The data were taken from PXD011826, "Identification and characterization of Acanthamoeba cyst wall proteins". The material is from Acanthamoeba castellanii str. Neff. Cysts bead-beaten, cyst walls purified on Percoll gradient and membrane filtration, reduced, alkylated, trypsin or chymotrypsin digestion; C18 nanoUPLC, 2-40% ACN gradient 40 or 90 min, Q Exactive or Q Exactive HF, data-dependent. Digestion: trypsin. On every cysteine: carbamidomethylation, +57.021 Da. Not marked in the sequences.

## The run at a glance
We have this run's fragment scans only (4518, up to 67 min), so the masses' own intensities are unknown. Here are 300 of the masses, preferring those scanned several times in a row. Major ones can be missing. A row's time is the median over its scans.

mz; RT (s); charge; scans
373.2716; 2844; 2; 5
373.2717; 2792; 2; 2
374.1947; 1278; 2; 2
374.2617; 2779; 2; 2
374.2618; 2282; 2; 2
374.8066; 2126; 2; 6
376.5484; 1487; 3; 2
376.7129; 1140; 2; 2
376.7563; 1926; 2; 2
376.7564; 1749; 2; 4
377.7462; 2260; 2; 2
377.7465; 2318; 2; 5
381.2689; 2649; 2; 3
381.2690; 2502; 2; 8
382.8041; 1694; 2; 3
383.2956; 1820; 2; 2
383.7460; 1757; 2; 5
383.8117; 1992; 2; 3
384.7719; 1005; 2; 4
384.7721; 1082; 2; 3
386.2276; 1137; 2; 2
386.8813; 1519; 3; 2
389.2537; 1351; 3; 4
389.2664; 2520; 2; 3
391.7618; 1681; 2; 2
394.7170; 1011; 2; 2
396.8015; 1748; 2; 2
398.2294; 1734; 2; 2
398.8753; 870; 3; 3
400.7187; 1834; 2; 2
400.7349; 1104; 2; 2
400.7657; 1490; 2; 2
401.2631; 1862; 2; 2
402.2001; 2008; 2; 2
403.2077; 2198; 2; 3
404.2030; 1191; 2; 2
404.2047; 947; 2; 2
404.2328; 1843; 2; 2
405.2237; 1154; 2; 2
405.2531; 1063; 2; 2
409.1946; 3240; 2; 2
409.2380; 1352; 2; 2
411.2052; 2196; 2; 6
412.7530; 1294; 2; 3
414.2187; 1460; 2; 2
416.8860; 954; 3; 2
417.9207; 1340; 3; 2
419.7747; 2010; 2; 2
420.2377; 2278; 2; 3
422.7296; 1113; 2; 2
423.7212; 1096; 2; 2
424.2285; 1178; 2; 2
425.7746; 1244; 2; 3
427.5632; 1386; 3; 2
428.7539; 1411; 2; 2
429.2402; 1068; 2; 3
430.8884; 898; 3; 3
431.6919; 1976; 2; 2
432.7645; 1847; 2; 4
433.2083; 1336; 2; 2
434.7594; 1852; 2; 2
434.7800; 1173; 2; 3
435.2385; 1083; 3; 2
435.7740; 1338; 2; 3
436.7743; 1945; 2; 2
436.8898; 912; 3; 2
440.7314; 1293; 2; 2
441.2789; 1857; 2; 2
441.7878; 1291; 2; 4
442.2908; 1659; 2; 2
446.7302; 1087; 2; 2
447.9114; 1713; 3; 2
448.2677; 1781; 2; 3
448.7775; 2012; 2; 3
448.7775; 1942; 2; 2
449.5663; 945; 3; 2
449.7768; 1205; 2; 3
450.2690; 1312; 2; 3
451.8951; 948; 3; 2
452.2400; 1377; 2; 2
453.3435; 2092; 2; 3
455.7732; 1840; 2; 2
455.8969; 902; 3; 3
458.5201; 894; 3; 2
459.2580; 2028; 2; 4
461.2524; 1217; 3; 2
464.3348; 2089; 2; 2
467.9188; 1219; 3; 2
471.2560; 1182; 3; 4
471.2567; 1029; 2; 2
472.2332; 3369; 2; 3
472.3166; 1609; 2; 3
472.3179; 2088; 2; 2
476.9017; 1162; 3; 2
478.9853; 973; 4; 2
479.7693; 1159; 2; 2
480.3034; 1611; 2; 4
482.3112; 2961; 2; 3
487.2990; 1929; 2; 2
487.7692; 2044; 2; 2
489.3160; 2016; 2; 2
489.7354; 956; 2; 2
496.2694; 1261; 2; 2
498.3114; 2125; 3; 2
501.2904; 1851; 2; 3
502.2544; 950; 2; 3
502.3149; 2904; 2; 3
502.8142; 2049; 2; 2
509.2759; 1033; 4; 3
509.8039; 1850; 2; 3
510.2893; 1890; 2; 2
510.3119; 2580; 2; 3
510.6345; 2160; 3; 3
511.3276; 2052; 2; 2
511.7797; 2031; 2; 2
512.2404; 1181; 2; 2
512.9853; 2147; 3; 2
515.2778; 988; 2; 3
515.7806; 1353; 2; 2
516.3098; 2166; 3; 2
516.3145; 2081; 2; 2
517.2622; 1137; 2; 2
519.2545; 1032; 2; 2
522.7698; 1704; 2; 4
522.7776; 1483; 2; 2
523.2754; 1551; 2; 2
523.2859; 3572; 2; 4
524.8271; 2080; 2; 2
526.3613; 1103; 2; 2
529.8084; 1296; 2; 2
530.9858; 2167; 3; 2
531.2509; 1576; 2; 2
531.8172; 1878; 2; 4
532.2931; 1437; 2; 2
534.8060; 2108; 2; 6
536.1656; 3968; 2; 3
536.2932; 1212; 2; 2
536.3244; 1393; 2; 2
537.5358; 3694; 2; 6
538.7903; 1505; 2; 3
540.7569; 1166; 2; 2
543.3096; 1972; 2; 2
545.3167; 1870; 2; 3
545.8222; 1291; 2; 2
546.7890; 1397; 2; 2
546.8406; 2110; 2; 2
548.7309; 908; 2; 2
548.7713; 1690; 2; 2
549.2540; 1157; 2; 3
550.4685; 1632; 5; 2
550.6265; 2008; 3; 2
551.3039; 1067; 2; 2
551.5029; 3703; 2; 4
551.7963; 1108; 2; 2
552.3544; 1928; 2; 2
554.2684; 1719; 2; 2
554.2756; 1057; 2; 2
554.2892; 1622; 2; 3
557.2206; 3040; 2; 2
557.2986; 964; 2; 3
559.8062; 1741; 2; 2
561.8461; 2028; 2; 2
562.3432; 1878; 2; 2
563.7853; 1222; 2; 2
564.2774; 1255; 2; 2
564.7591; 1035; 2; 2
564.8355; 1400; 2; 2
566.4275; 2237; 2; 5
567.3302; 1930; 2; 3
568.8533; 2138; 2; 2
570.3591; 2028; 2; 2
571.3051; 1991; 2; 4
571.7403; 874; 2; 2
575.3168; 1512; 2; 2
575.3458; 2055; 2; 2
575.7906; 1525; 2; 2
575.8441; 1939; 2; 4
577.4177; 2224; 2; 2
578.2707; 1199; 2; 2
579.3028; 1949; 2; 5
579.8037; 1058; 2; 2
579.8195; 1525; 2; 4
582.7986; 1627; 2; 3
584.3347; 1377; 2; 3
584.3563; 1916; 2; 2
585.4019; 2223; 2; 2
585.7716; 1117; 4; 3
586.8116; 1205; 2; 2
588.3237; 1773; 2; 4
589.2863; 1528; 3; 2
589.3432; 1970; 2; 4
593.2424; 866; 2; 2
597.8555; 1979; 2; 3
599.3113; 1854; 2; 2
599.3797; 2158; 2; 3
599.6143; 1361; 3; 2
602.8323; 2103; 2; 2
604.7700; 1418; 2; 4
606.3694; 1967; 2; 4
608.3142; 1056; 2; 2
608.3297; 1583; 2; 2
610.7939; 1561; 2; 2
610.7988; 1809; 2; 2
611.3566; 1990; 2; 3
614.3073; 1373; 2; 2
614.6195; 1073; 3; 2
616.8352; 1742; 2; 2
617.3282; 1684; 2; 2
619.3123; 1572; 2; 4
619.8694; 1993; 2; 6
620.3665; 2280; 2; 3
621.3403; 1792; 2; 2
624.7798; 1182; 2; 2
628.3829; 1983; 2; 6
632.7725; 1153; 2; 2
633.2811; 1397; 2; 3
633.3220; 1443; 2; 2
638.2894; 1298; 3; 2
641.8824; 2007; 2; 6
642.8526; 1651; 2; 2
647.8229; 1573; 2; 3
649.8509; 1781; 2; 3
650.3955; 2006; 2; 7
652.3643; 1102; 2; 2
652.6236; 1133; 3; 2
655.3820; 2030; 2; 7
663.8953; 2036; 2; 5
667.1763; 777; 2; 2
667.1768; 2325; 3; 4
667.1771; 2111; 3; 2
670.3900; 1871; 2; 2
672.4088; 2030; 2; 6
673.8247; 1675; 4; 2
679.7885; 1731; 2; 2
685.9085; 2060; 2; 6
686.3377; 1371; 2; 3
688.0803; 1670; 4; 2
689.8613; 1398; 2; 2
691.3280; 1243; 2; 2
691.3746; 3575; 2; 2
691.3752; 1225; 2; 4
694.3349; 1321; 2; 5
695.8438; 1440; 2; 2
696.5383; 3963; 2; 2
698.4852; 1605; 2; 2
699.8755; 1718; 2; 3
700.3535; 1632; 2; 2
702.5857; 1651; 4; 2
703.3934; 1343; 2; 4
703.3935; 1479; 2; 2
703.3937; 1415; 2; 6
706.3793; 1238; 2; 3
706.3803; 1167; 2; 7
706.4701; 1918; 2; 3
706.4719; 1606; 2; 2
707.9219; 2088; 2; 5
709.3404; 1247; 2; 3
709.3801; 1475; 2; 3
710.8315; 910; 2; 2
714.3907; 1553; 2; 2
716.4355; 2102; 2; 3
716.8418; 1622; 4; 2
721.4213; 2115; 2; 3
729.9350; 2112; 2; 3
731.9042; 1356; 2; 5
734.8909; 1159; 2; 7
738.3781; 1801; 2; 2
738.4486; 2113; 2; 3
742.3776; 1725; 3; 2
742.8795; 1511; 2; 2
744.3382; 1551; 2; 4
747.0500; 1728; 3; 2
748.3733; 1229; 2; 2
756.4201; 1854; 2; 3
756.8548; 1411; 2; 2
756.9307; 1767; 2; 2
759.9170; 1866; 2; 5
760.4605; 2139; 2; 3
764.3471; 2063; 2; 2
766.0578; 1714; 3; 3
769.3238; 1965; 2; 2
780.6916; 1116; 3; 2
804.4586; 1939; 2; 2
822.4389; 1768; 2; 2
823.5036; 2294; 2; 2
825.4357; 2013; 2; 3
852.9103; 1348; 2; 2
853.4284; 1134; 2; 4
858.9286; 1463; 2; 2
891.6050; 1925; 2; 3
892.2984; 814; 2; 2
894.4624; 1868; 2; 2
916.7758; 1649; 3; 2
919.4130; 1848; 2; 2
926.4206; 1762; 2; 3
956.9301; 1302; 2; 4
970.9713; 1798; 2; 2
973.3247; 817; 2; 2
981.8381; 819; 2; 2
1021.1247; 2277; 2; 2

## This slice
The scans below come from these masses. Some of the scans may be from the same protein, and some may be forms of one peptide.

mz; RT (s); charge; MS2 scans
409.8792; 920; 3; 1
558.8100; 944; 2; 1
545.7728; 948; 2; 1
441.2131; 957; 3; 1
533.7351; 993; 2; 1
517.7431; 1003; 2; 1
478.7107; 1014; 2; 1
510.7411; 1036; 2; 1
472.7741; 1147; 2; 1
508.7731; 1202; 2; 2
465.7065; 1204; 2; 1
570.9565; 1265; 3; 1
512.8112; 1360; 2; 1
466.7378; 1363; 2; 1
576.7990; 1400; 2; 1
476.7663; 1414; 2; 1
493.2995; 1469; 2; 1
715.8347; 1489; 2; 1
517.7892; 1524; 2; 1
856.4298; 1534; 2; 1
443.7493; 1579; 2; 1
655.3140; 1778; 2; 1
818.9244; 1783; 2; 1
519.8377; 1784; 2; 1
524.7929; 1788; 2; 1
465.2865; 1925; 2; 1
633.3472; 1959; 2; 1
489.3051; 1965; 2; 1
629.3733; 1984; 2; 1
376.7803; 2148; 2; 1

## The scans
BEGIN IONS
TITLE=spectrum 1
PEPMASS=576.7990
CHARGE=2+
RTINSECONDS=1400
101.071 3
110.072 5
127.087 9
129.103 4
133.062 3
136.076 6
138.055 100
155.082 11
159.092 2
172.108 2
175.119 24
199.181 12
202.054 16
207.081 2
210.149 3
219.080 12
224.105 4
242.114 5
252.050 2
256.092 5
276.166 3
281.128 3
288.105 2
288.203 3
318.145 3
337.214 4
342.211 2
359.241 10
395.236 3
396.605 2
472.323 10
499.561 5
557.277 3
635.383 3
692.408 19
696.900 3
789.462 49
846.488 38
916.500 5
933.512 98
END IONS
Peak annotations:
y1 175.12
y2 288.20
y3 359.24
y4 472.32
y5 635.38
y6 692.41
y7 789.46
y7++ 395.24
y8 846.49
y9 933.51
b2 219.08
y3-NH3 342.21
y9-NH3 916.50
b2-CH4SO 155.08
b3-CH4SO 242.11
b3-H2O 288.11
internal PGY 318.15
immonium Y 136.08
Peptide call: AM[Oxidation]SGPGYIALR picked at isotope +1
How sure: confident
Next best: none in contention
From: Prohibitin (ACA1_291550, L8HJF7)

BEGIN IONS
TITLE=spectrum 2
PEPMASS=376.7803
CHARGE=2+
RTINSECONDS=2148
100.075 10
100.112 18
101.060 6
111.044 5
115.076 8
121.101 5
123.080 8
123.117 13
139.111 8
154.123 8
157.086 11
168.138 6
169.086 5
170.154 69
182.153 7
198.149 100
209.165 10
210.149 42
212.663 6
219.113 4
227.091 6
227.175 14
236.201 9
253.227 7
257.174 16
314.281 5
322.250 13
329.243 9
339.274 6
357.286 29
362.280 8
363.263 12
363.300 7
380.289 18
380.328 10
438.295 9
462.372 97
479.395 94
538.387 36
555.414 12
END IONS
Peak annotations: nothing assigned
Peptide call: not identified

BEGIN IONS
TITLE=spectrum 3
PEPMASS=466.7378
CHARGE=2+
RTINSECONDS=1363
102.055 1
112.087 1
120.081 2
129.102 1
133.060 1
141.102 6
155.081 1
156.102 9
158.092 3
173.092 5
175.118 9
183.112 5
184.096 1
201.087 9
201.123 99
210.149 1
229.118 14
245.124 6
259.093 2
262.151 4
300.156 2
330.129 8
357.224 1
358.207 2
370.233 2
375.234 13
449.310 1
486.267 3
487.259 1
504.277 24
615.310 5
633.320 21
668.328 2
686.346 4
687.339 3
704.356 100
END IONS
Peak annotations:
y1 175.12
y2 262.15
y3 375.23
y4 504.28
y5 633.32
y6 704.36
b2 229.12
b3 300.16
y1-NH3 158.09
y2-NH3 245.12
y3-H2O 357.22
y3-NH3 358.21
y4-H2O 486.27
y5-H2O 615.31
y6-H2O 686.35
a2 201.12
internal AE-CO 173.09
internal AE 201.09
internal EE 259.09
internal AEE 330.13
immonium E 102.06
immonium R-NH3 112.09
Peptide call: DIAEELSR
How sure: fairly confident
Next best: none in contention
From: Prohibitin (ACA1_291550, L8HJF7)

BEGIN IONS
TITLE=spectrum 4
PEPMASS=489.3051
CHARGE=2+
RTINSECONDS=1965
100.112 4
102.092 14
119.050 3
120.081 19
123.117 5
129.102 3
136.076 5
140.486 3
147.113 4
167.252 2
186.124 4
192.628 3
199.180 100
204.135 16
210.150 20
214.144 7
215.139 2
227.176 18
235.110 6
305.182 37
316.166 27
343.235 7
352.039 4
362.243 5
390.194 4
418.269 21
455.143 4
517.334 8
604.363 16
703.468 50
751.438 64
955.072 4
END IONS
Peak annotations:
y1 147.11
y2 204.14
y3 305.18
y4 418.27
y5 517.33
y6 604.36
y7 751.44
b2 227.18
y1-H2O 129.10
y2-H2O 186.12
a2 199.18
internal LT 215.14
internal FS 235.11
immonium F 120.08
Peptide call: LIFSVLTGK
How sure: confident
Next best: none in contention
From: 26S protease regulatory subunit 6B family protein (ACA1_184160, L8H8H4)

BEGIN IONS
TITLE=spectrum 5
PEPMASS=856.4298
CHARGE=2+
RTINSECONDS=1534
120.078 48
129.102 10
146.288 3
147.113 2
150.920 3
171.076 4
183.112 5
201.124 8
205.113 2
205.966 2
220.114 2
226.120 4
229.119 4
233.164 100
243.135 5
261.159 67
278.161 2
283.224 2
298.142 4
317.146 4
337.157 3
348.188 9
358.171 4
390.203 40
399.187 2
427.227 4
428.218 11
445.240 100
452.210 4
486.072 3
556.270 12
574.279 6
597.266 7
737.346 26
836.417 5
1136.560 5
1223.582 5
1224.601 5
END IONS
Peak annotations:
y1 147.11
y3 348.19
y4 445.24
y5 574.28
y6 737.35
y7 836.42
y10 1136.56
y11 1223.58
b2 261.16
b3 390.20
y1-H2O 129.10
y4-H2O 427.23
y4-NH3 428.22
y5-H2O 556.27
a2 233.16
internal EV-CO 201.12
internal EV 229.12
internal IE 243.14
Peptide call: FIEVSTAQVYEPSNK
How sure: fairly confident
Next best: none in contention
From: NAD-dependent epimerase/dehydratase domain-containing protein (ACA1_208450, L8GYD3)

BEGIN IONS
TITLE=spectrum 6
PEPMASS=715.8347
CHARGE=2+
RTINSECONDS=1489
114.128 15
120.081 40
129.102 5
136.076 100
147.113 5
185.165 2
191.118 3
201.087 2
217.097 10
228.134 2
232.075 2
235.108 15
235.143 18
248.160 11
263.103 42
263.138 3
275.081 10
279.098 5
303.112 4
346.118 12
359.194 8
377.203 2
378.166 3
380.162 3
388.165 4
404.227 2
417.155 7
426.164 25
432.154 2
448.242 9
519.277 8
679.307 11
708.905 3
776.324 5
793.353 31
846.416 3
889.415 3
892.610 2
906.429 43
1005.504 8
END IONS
Peak annotations:
y1 147.11
y2 248.16
y3 377.20
y4 448.24
y5 519.28
y6 679.31
y7 793.35
y8 906.43
y9 1005.50
b2 263.10
b3 426.16
y1-H2O 129.10
y3-H2O 359.19
y7-NH3 776.32
y8-NH3 889.42
a2 235.11
internal AE 201.09
internal IN 228.13
internal CA 232.08
internal YV-CO 235.14
internal YV 263.14
internal NC 275.08
internal DY 279.10
internal CAA 303.11
internal NCA 346.12
internal DYV 378.17
internal INC 388.17
internal NCAA 417.16
internal CAAE 432.15
immonium F 120.08
immonium Y 136.08
Peptide call: FDYVINCAAETK
How sure: confident
Next best: none in contention
From: NAD-dependent epimerase/dehydratase domain-containing protein (ACA1_208450, L8GYD3)

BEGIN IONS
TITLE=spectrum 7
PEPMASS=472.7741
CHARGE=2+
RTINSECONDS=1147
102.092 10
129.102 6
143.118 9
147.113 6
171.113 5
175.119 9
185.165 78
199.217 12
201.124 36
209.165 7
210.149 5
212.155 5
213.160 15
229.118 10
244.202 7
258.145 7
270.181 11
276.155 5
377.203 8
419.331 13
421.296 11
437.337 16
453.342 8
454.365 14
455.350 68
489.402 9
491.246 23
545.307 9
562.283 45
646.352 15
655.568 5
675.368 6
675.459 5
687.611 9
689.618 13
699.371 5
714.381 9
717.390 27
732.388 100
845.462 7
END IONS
Peak annotations:
y1 147.11
y2 276.16
y3 377.20
y5 491.25
y6 562.28
y7 675.37
y8 732.39
b2 213.16
b3 270.18
y1-H2O 129.10
y2-H2O 258.15
y8-H2O 714.38
a2 185.17
internal IG-CO 143.12
internal IG 171.11
Peptide call: VIGIAGGTEK
How sure: confident
Next best: none in contention
From: Oxidoreductase, zincbinding dehydrogenase superfamily protein (ACA1_315630, L8GYF9)

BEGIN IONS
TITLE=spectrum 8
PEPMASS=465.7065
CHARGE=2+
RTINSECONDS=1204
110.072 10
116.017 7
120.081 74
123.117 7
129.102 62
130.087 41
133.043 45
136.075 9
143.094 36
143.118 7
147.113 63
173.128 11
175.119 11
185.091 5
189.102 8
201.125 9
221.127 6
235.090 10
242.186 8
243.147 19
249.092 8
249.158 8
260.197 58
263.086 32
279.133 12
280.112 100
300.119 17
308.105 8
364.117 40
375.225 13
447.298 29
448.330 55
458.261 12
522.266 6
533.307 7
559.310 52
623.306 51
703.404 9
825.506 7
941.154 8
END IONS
Peak annotations:
y1 147.11
y2 260.20
y3 375.23
y4 522.27
y5 623.31
b2 308.11
y1-H2O 129.10
y1-NH3 130.09
y2-H2O 242.19
y4-CH4SO 458.26
y5-CH4SO 559.31
a1 133.04
a2 280.11
internal TM[Oxidation] 249.09
internal TM[Oxidation]D 364.12
immonium F 120.08
Peptide call: CFTM[Oxidation]DLK
How sure: confident
Next best: none in contention
From: Uncharacterized protein (ACA1_355970, L8H9Y4)

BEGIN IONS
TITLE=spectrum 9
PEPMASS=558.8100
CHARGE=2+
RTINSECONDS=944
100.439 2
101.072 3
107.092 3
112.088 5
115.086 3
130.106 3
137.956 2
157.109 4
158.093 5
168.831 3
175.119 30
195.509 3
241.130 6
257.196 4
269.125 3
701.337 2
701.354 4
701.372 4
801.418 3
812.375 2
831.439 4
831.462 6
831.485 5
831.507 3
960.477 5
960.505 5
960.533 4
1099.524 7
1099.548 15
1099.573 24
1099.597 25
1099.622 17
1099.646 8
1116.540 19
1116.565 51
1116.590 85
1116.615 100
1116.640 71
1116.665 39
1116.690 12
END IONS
Peak annotations:
y1 175.12
y7 831.46
y8 960.51
b6 701.35
y1-H2O 157.11
y1-NH3 158.09
b2-NH3 269.13
b7-NH3 812.38
prec 1116.62
immonium Q 101.07
immonium R-NH3 112.09
Peptide call: RETISNQIR
How sure: fairly confident
Next best: none in contention
From: Prohibitin (ACA1_291550, L8HJF7)

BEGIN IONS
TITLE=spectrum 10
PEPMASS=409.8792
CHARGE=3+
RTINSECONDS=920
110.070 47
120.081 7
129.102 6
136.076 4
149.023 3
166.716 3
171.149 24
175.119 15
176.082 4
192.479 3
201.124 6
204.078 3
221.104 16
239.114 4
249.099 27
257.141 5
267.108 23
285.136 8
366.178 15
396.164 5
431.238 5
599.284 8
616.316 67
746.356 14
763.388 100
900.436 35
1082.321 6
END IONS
Peak annotations:
y1 175.12
y3 431.24
y5 616.32
y6 763.39
y7 900.44
y5-NH3 599.28
y6-NH3 746.36
a2 171.15
internal EH-CO 239.11
internal EH-H2O 249.10
internal HF-CO 257.14
internal EH 267.11
internal HF 285.14
internal VEH 366.18
immonium H 110.07
immonium F 120.08
Peptide call: VVEHFGQQQR
How sure: fairly confident
Next best: none in contention
From: Nuclease domain containing protein (ACA1_023820, L8GSF0)

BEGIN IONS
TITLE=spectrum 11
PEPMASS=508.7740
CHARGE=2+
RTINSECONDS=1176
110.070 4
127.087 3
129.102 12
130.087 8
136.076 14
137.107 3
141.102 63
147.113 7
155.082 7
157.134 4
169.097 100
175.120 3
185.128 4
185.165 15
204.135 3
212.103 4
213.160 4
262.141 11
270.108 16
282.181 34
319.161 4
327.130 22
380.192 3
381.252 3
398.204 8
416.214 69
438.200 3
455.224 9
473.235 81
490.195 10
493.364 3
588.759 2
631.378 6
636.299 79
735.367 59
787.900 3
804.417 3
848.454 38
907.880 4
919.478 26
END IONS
Peak annotations:
y1 147.11
y2 262.14
y3 319.16
y4 416.21
y5 473.24
y6 636.30
y7 735.37
y8 848.45
b2 169.10
b3 282.18
b4 381.25
y1-H2O 129.10
y1-NH3 130.09
y4-H2O 398.20
y5-H2O 455.22
a2 141.10
internal GP-CO 127.09
internal GP 155.08
internal AI-CO 157.13
internal AI 185.13
internal IV-CO 185.17
internal GPG 212.10
internal IV 213.16
internal PGD 270.11
internal GPGD 327.13
immonium Y 136.08
Peptide call: PAIVYGPGDK
How sure: confident
Next best: none in contention
From: NAD-dependent epimerase/dehydratase domain-containing protein (ACA1_208450, L8GYD3)

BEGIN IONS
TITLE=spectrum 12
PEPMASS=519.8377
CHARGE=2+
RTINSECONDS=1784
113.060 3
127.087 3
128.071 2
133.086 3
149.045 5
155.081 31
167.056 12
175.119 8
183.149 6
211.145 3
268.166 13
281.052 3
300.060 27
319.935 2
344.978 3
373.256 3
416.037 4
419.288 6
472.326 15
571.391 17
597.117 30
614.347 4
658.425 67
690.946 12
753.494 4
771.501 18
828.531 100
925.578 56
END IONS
Peak annotations:
y1 175.12
y3 373.26
y4 472.33
y5 571.39
y6 658.43
y7 771.50
y8 828.53
y9 925.58
b2 211.15
b3 268.17
y7-H2O 753.49
a2 183.15
internal PG-CO 127.09
internal PG 155.08
Peptide call: IPGLSVVVVR
How sure: confident
Next best: none in contention
From: NAD-dependent epimerase/dehydratase domain-containing protein (ACA1_208450, L8GYD3)

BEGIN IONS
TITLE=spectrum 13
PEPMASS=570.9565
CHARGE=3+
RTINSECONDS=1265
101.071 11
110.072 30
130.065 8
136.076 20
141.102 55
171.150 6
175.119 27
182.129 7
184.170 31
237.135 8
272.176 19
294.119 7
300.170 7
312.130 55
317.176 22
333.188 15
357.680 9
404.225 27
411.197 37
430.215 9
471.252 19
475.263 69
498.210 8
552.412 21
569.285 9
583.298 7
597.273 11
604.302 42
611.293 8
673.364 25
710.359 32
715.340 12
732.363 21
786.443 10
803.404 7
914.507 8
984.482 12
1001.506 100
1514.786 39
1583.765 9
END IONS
Peak annotations:
y1 175.12
y3 333.19
y4 404.23
y5 475.26
y6 604.30
y7 732.36
y8 803.40
y10 1001.51
b2 300.17
b5 611.29
b6 710.36
y7-NH3 715.34
y7-H2O++ 357.68
y10-NH3 984.48
a2 272.18
a5 583.30
internal HV 237.14
internal SSH-H2O 294.12
internal SSH 312.13
internal SSHV 411.20
internal WSSH 498.21
immonium Q 101.07
immonium H 110.07
Peptide call: IWSSHVPTAQEAASAR
How sure: confident
Next best: none in contention
From: Nuclease domain containing protein (ACA1_023820, L8GSF0)

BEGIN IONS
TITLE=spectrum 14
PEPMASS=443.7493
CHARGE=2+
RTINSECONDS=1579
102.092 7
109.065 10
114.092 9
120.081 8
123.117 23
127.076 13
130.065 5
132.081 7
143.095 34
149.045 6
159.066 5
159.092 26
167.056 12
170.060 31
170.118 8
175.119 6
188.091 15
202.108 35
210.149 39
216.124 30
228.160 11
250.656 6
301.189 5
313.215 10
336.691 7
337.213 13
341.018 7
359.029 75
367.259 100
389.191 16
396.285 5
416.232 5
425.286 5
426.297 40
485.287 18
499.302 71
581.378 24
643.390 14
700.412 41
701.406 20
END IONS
Peak annotations:
y1 175.12
y6 643.39
y7 700.41
immonium W 159.09
Peptide call: WGGLQLGR
How sure: leaning
Next best: none in contention
From: 60S ribosomal protein L7a (ACA1_271300, L8GNH8), if the peptide is right

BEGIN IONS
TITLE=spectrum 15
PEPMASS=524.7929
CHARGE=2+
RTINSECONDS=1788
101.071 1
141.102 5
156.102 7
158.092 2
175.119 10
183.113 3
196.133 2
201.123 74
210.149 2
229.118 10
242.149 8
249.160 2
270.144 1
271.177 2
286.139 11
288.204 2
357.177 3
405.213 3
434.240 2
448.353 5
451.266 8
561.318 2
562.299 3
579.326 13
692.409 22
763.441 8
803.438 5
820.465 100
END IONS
Peak annotations:
y1 175.12
y2 288.20
y3 451.27
y4 579.33
y5 692.41
y6 763.44
y7 820.47
b2 229.12
b3 286.14
b4 357.18
y1-NH3 158.09
y2-NH3 271.18
y3-NH3 434.24
y4-H2O 561.32
y4-NH3 562.30
y7-NH3 803.44
a2 201.12
internal LQ 242.15
internal LQY 405.21
immonium Q 101.07
Peptide call: DIGALQYLR
How sure: confident
Next best: none in contention
From: 4Fe4S ferredoxin iron-sulfur binding domain containing protein (ACA1_060630, L8GYZ7)

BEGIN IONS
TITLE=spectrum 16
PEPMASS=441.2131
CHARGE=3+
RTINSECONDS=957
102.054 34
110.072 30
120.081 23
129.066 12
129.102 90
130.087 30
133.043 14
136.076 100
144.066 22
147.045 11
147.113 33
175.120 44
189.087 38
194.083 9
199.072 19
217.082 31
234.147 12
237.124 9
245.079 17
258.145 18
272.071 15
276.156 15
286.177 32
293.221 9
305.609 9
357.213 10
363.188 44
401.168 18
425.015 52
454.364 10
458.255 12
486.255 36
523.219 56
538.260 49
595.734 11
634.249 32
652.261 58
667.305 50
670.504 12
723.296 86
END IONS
Peak annotations: nothing assigned
Peptide call: unassigned

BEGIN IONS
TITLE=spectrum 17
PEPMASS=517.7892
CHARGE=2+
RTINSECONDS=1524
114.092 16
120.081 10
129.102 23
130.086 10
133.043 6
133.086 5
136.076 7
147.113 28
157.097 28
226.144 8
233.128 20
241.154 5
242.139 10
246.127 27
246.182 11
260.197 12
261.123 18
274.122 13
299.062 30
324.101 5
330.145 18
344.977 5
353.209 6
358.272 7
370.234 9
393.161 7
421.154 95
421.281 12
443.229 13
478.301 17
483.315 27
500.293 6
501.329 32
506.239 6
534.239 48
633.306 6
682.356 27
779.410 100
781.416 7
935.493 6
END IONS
Peak annotations:
y1 147.11
y2 246.18
y5 682.36
y6 779.41
y8 935.49
b2 157.10
y1-NH3 130.09
a2 129.10
internal PYC 421.15
internal PYCI 534.24
internal PYCIV 633.31
immonium C(cam) 133.04
immonium Y 136.08
Peptide call: VGVPYCIVK
How sure: confident
Next best: none in contention
From: 60S ribosomal protein L7a (ACA1_271300, L8GNH8)

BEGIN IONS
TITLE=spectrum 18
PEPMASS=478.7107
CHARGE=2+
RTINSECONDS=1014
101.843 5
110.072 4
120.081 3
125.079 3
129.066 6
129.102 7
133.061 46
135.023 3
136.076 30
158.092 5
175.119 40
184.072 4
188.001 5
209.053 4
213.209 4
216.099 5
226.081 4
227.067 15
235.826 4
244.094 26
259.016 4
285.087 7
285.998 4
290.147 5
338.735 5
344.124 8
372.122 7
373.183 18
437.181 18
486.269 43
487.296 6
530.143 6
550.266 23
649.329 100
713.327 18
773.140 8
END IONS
Peak annotations:
y1 175.12
y2 290.15
y3 437.18
y4 550.27
y5 713.33
b2 244.09
y1-NH3 158.09
y3-CH4SO 373.18
y4-CH4SO 486.27
y5-CH4SO 649.33
b2-H2O 226.08
b2-NH3 227.07
a2 216.10
immonium Y 136.08
Peptide call: DQYLM[Oxidation]DR
How sure: confident
Next best: none in contention
From: Hsp20/alpha crystallin superfamily protein (ACA1_209250, L8GZP5)

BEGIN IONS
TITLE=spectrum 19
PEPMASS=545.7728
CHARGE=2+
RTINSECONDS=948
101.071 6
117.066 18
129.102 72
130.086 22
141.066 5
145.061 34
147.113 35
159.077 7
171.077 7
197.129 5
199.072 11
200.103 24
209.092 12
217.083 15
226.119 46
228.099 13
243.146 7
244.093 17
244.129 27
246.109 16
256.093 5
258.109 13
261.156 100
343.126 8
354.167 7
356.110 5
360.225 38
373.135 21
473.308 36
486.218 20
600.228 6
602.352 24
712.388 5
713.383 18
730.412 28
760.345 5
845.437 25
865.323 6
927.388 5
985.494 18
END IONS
Peak annotations:
y1 147.11
y2 261.16
y3 360.23
y4 473.31
y5 602.35
y6 730.41
y7 845.44
b2 145.06
b3 246.11
y1-H2O 129.10
y1-NH3 130.09
y2-H2O 243.15
y2-NH3 244.13
y6-NH3 713.38
y9-H2O 985.49
b3-H2O 228.10
b4-H2O 343.13
b6-H2O 600.23
a2 117.07
internal GT-H2O 141.07
internal GT 159.08
internal TD-H2O 199.07
internal TD 217.08
internal DQ 244.09
internal QE 258.11
internal DQE 373.14
internal DQEL 486.22
immonium Q 101.07
Peptide call: SGTDQELVNK
How sure: confident
Next best: none in contention
From: NAD-dependent epimerase/dehydratase domain-containing protein (ACA1_208450, L8GYD3)

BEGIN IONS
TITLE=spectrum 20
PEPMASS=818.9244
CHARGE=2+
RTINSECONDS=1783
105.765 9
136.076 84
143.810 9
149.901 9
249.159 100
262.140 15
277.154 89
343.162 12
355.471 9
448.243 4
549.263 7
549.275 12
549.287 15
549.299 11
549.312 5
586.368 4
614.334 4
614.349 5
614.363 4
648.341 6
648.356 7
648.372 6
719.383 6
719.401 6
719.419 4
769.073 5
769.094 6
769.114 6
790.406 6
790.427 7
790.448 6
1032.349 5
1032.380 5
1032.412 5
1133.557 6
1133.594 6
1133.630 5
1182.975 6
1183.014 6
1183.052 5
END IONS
Peak annotations:
y2 262.14
y4 448.24
y5 549.29
y6 648.36
y7 719.40
y8 790.43
b2 277.15
a2 249.16
internal VEN 343.16
immonium Y 136.08
Peptide call: YLVENDLAAVTSVDK
How sure: confident
Next best: none in contention
From: NAD-dependent epimerase/dehydratase domain-containing protein (ACA1_208450, L8GYD3)

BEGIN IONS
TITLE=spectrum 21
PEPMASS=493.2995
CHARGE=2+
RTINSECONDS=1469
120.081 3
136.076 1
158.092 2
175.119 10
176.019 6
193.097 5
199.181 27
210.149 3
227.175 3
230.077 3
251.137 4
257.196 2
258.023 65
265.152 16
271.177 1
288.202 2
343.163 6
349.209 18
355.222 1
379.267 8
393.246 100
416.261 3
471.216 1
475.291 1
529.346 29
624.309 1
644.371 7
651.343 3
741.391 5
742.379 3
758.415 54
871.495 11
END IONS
Peak annotations:
y1 175.12
y2 288.20
y3 416.26
y4 529.35
y5 644.37
y6 758.42
y7 871.50
b2 227.18
y1-NH3 158.09
y2-NH3 271.18
y6-NH3 741.39
a2 199.18
internal IND 343.16
internal NDLQ 471.22
Peptide call: IINDLQLR picked at isotope +1
How sure: confident
Next best: none in contention
From: S-adenosylmethionine synthase (ACA1_091670, L8GI71)

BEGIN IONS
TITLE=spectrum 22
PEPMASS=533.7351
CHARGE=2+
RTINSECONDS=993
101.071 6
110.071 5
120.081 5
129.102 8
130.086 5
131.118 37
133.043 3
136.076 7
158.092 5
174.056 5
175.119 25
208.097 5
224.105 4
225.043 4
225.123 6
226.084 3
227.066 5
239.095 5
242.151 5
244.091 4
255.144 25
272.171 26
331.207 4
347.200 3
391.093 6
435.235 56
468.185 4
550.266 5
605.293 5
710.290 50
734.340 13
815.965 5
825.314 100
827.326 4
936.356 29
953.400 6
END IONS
Peak annotations:
y1 175.12
y2 272.17
y3 435.24
y4 550.27
y5 710.29
y6 825.31
b2 242.15
y1-NH3 158.09
y2-NH3 255.14
y7-NH3 936.36
y7-H2O++ 468.19
b2-NH3 225.12
internal QD 244.09
internal DCD 391.09
immonium Q 101.07
immonium C(cam) 133.04
immonium Y 136.08
Peptide call: LQDCDYPR
How sure: confident
Next best: none in contention
From: Oxidoreductase, zincbinding dehydrogenase superfamily protein (ACA1_315630, L8GYF9)

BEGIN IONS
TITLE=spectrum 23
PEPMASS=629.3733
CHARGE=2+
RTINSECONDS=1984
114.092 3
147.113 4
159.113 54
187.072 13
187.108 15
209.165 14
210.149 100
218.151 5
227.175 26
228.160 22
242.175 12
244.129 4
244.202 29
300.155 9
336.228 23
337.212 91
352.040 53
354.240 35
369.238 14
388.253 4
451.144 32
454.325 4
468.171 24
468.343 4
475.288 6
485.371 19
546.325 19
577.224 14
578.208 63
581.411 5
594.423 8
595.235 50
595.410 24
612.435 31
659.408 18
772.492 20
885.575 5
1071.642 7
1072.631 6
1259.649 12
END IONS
Peak annotations:
y1 147.11
y2 218.15
y4 388.25
y5 475.29
y6 546.33
y7 659.41
y8 772.49
y9 885.58
y11 1071.64
b2 187.11
b3 244.13
a2 159.11
Peptide call: SVGELLLASGLAK
How sure: confident
Next best: none in contention
From: Nuclease domain containing protein (ACA1_023820, L8GSF0)

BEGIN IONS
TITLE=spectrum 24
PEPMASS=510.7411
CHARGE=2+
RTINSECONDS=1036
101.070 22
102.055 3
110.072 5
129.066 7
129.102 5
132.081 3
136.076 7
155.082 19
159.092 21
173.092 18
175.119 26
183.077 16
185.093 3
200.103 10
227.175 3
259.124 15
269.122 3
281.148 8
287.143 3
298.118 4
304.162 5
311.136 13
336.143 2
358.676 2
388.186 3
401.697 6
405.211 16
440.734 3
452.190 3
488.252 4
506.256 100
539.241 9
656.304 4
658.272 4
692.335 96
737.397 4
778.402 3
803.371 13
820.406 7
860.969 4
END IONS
Peak annotations:
y1 175.12
y2 304.16
y3 405.21
y4 506.26
y5 692.34
y3-NH3 388.19
y4-H2O 488.25
y6-NH3 803.37
y6-H2O++ 401.70
b2-H2O 183.08
b3-H2O 311.14
a1 102.06
a2 173.09
internal AQ 200.10
immonium Q 101.07
immonium W 159.09
Peptide call: EAQWTTER
How sure: confident
Next best: none in contention
From: Nuclease domain containing protein (ACA1_023820, L8GSF0)

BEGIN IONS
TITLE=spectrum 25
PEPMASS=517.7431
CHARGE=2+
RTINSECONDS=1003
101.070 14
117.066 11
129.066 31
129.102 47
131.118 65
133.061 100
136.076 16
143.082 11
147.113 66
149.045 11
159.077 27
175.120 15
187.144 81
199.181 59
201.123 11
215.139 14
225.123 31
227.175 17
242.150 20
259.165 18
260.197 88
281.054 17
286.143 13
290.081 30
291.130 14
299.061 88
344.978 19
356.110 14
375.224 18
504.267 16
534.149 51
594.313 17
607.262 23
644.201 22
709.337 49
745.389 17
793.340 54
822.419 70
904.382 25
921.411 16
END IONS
Peak annotations:
y1 147.11
y2 260.20
y3 375.22
y4 504.27
y6 793.34
b2 242.15
y1-H2O 129.10
b2-NH3 225.12
internal CEED 534.15
immonium Q 101.07
Peptide call: LQCEEDLK
How sure: confident
Next best: none in contention
From: NAD-dependent epimerase/dehydratase domain-containing protein (ACA1_208450, L8GYD3)

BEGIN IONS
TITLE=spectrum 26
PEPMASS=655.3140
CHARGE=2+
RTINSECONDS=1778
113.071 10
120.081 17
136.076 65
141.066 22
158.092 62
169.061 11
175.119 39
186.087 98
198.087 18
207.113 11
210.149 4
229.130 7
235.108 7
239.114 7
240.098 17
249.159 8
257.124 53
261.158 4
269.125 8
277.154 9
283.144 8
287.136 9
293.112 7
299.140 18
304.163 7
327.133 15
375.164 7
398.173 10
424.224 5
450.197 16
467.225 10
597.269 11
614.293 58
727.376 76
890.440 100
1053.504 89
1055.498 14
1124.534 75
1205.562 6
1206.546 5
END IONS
Peak annotations:
y1 175.12
y2 304.16
y3 467.23
y4 614.29
y5 727.38
y6 890.44
y7 1053.50
y8 1124.53
b2 186.09
b3 257.12
y2-NH3 287.14
y3-NH3 450.20
y4-NH3 597.27
b2-NH3 169.06
b3-H2O 239.11
b3-NH3 240.10
a2 158.09
a3 229.13
internal AY-CO 207.11
internal AY 235.11
internal YI-CO 249.16
internal IF 261.16
internal YI 277.15
internal YE 293.11
internal YY-CO 299.14
internal YY 327.13
internal AYY 398.17
internal YIF 424.22
immonium F 120.08
immonium Y 136.08
Peptide call: NAAYYIFYER
How sure: confident
Next best: none in contention
From: Uncharacterized protein (ACA1_355970, L8H9Y4)

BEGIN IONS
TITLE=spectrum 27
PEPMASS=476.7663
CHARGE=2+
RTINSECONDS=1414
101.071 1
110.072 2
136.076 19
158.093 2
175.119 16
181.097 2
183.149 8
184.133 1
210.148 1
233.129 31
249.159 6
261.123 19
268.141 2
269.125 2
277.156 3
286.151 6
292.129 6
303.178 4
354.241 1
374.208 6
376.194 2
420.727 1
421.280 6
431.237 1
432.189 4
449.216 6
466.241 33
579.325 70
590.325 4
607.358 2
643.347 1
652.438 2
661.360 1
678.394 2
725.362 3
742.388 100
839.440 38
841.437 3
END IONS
Peak annotations:
y1 175.12
y2 303.18
y3 466.24
y4 579.33
y5 742.39
y6 839.44
b3 374.21
y1-NH3 158.09
y2-NH3 286.15
y3-NH3 449.22
y5-NH3 725.36
a2 183.15
internal PY-CO 233.13
internal YI-CO 249.16
internal PY 261.12
internal YI 277.16
internal YQ 292.13
immonium Q 101.07
immonium Y 136.08
Peptide call: LPYIYQR
How sure: confident
Next best: none in contention
From: Prohibitin (ACA1_291550, L8HJF7)

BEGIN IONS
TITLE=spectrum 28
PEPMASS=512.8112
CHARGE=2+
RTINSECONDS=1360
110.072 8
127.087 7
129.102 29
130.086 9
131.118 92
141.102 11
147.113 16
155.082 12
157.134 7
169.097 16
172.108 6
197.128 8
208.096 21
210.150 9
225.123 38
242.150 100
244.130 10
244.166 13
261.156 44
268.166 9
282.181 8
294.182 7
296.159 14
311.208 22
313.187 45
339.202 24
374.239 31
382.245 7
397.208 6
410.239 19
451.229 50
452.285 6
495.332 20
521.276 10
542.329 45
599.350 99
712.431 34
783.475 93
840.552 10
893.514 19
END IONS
Peak annotations:
y1 147.11
y2 261.16
y3 374.24
y5 542.33
y6 599.35
y7 712.43
y8 783.48
b2 242.15
b3 313.19
y1-H2O 129.10
y1-NH3 130.09
y2-NH3 244.13
b2-NH3 225.12
b3-NH3 296.16
internal GP-CO 127.09
internal PA-CO 141.10
internal GP 155.08
internal PA 169.10
internal LGP 268.17
internal PAL 282.18
internal ALGP 339.20
Peptide call: LQALGPALNK
How sure: confident
Next best: none in contention
From: Prohibitin (ACA1_291550, L8HJF7)

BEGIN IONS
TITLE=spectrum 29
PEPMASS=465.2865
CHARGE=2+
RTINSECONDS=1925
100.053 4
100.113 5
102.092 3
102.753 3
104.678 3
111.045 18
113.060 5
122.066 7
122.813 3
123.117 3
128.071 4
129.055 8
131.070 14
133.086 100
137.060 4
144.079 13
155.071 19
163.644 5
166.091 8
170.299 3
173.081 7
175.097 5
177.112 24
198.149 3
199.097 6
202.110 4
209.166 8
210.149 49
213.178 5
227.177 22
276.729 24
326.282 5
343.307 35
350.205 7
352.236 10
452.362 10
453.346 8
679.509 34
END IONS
Peak annotations: nothing assigned
Peptide call: unidentified

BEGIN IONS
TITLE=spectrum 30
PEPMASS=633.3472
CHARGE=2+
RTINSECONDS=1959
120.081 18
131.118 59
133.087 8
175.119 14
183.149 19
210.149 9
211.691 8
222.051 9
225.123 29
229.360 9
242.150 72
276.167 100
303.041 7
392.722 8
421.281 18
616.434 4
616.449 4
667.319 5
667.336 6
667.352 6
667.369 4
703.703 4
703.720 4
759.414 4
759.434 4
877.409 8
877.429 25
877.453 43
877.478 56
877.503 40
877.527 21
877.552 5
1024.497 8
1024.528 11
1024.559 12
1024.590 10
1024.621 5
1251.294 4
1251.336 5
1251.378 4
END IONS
Peak annotations:
y1 175.12
y2 276.17
y5 667.34
y7 877.48
b2 242.15
b2-NH3 225.12
immonium F 120.08
Peptide call: LQFPIIYDTR
How sure: confident
Next best: none in contention
From: Prohibitin (ACA1_291550, L8HJF7)

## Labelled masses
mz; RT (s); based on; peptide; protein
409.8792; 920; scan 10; VVEHFGQQQR; Nuclease domain containing protein (L8GSF0)
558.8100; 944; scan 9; RETISNQIR; Prohibitin (L8HJF7)
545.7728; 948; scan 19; SGTDQELVNK; NAD-dependent epimerase/dehydratase domain-containing protein (L8GYD3)
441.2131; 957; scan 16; not assigned; -
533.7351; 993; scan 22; LQDCDYPR; Oxidoreductase, zincbinding dehydrogenase superfamily protein (L8GYF9)
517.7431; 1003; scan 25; LQCEEDLK; NAD-dependent epimerase/dehydratase domain-containing protein (L8GYD3)
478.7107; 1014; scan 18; DQYLM[Oxidation]DR; Hsp20/alpha crystallin superfamily protein (L8GZP5)
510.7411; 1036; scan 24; EAQWTTER; Nuclease domain containing protein (L8GSF0)
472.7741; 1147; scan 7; VIGIAGGTEK; Oxidoreductase, zincbinding dehydrogenase superfamily protein (L8GYF9)
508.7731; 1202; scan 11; PAIVYGPGDK; NAD-dependent epimerase/dehydratase domain-containing protein (L8GYD3)
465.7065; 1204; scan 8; CFTM[Oxidation]DLK; Uncharacterized protein (L8H9Y4)
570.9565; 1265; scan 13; IWSSHVPTAQEAASAR; Nuclease domain containing protein (L8GSF0)
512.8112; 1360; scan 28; LQALGPALNK; Prohibitin (L8HJF7)
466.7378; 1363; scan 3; DIAEELSR; Prohibitin (L8HJF7)
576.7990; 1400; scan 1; AM[Oxidation]SGPGYIALR picked at isotope +1; Prohibitin (L8HJF7)
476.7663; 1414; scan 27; LPYIYQR; Prohibitin (L8HJF7)
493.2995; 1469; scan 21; IINDLQLR picked at isotope +1; S-adenosylmethionine synthase (L8GI71)
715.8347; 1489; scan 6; FDYVINCAAETK; NAD-dependent epimerase/dehydratase domain-containing protein (L8GYD3)
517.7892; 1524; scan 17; VGVPYCIVK; 60S ribosomal protein L7a (L8GNH8)
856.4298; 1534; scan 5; FIEVSTAQVYEPSNK; NAD-dependent epimerase/dehydratase domain-containing protein (L8GYD3)
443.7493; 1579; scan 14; WGGLQLGR (uncertain); 60S ribosomal protein L7a (L8GNH8), if the peptide is right
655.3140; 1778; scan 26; NAAYYIFYER; Uncharacterized protein (L8H9Y4)
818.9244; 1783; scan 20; YLVENDLAAVTSVDK; NAD-dependent epimerase/dehydratase domain-containing protein (L8GYD3)
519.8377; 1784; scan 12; IPGLSVVVVR; NAD-dependent epimerase/dehydratase domain-containing protein (L8GYD3)
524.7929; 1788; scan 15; DIGALQYLR; 4Fe4S ferredoxin iron-sulfur binding domain containing protein (L8GYZ7)
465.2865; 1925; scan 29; not assigned; -
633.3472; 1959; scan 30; LQFPIIYDTR; Prohibitin (L8HJF7)
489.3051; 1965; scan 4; LIFSVLTGK; 26S protease regulatory subunit 6B family protein (L8H8H4)
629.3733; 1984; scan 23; SVGELLLASGLAK; Nuclease domain containing protein (L8GSF0)
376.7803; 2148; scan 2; not assigned; -

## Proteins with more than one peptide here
- Scans 1, 3, 9, 27, 28 and 30: 6 peptides of Prohibitin (ACA1_291550, L8HJF7). These scans cover residues 5-14, 68-77, 110-116, 150-158, 234-244 and 251-258 of its 281 residues.
- Scans 5, 6, 11, 12, 19, 20 and 25: 7 peptides of NAD-dependent epimerase/dehydratase domain-containing protein (ACA1_208450, L8GYD3). These scans cover residues 23-37, 80-91, 122-136, 155-162, 164-183 and 244-253 of its 365 residues.
- Scans 7 and 22: 2 peptides of Oxidoreductase, zincbinding dehydrogenase superfamily protein (ACA1_315630, L8GYF9). These scans cover residues 28-35 and 183-192 of its 348 residues.
- Scans 8 and 26: 2 peptides of Uncharacterized protein (ACA1_355970, L8H9Y4). These scans cover residues 89-98 and 103-109 of its 229 residues.
- Scans 10, 13, 23 and 24: 4 peptides of Nuclease domain containing protein (ACA1_023820, L8GSF0). These scans cover residues 346-353, 394-406, 434-449 and 589-598 of its 1049 residues.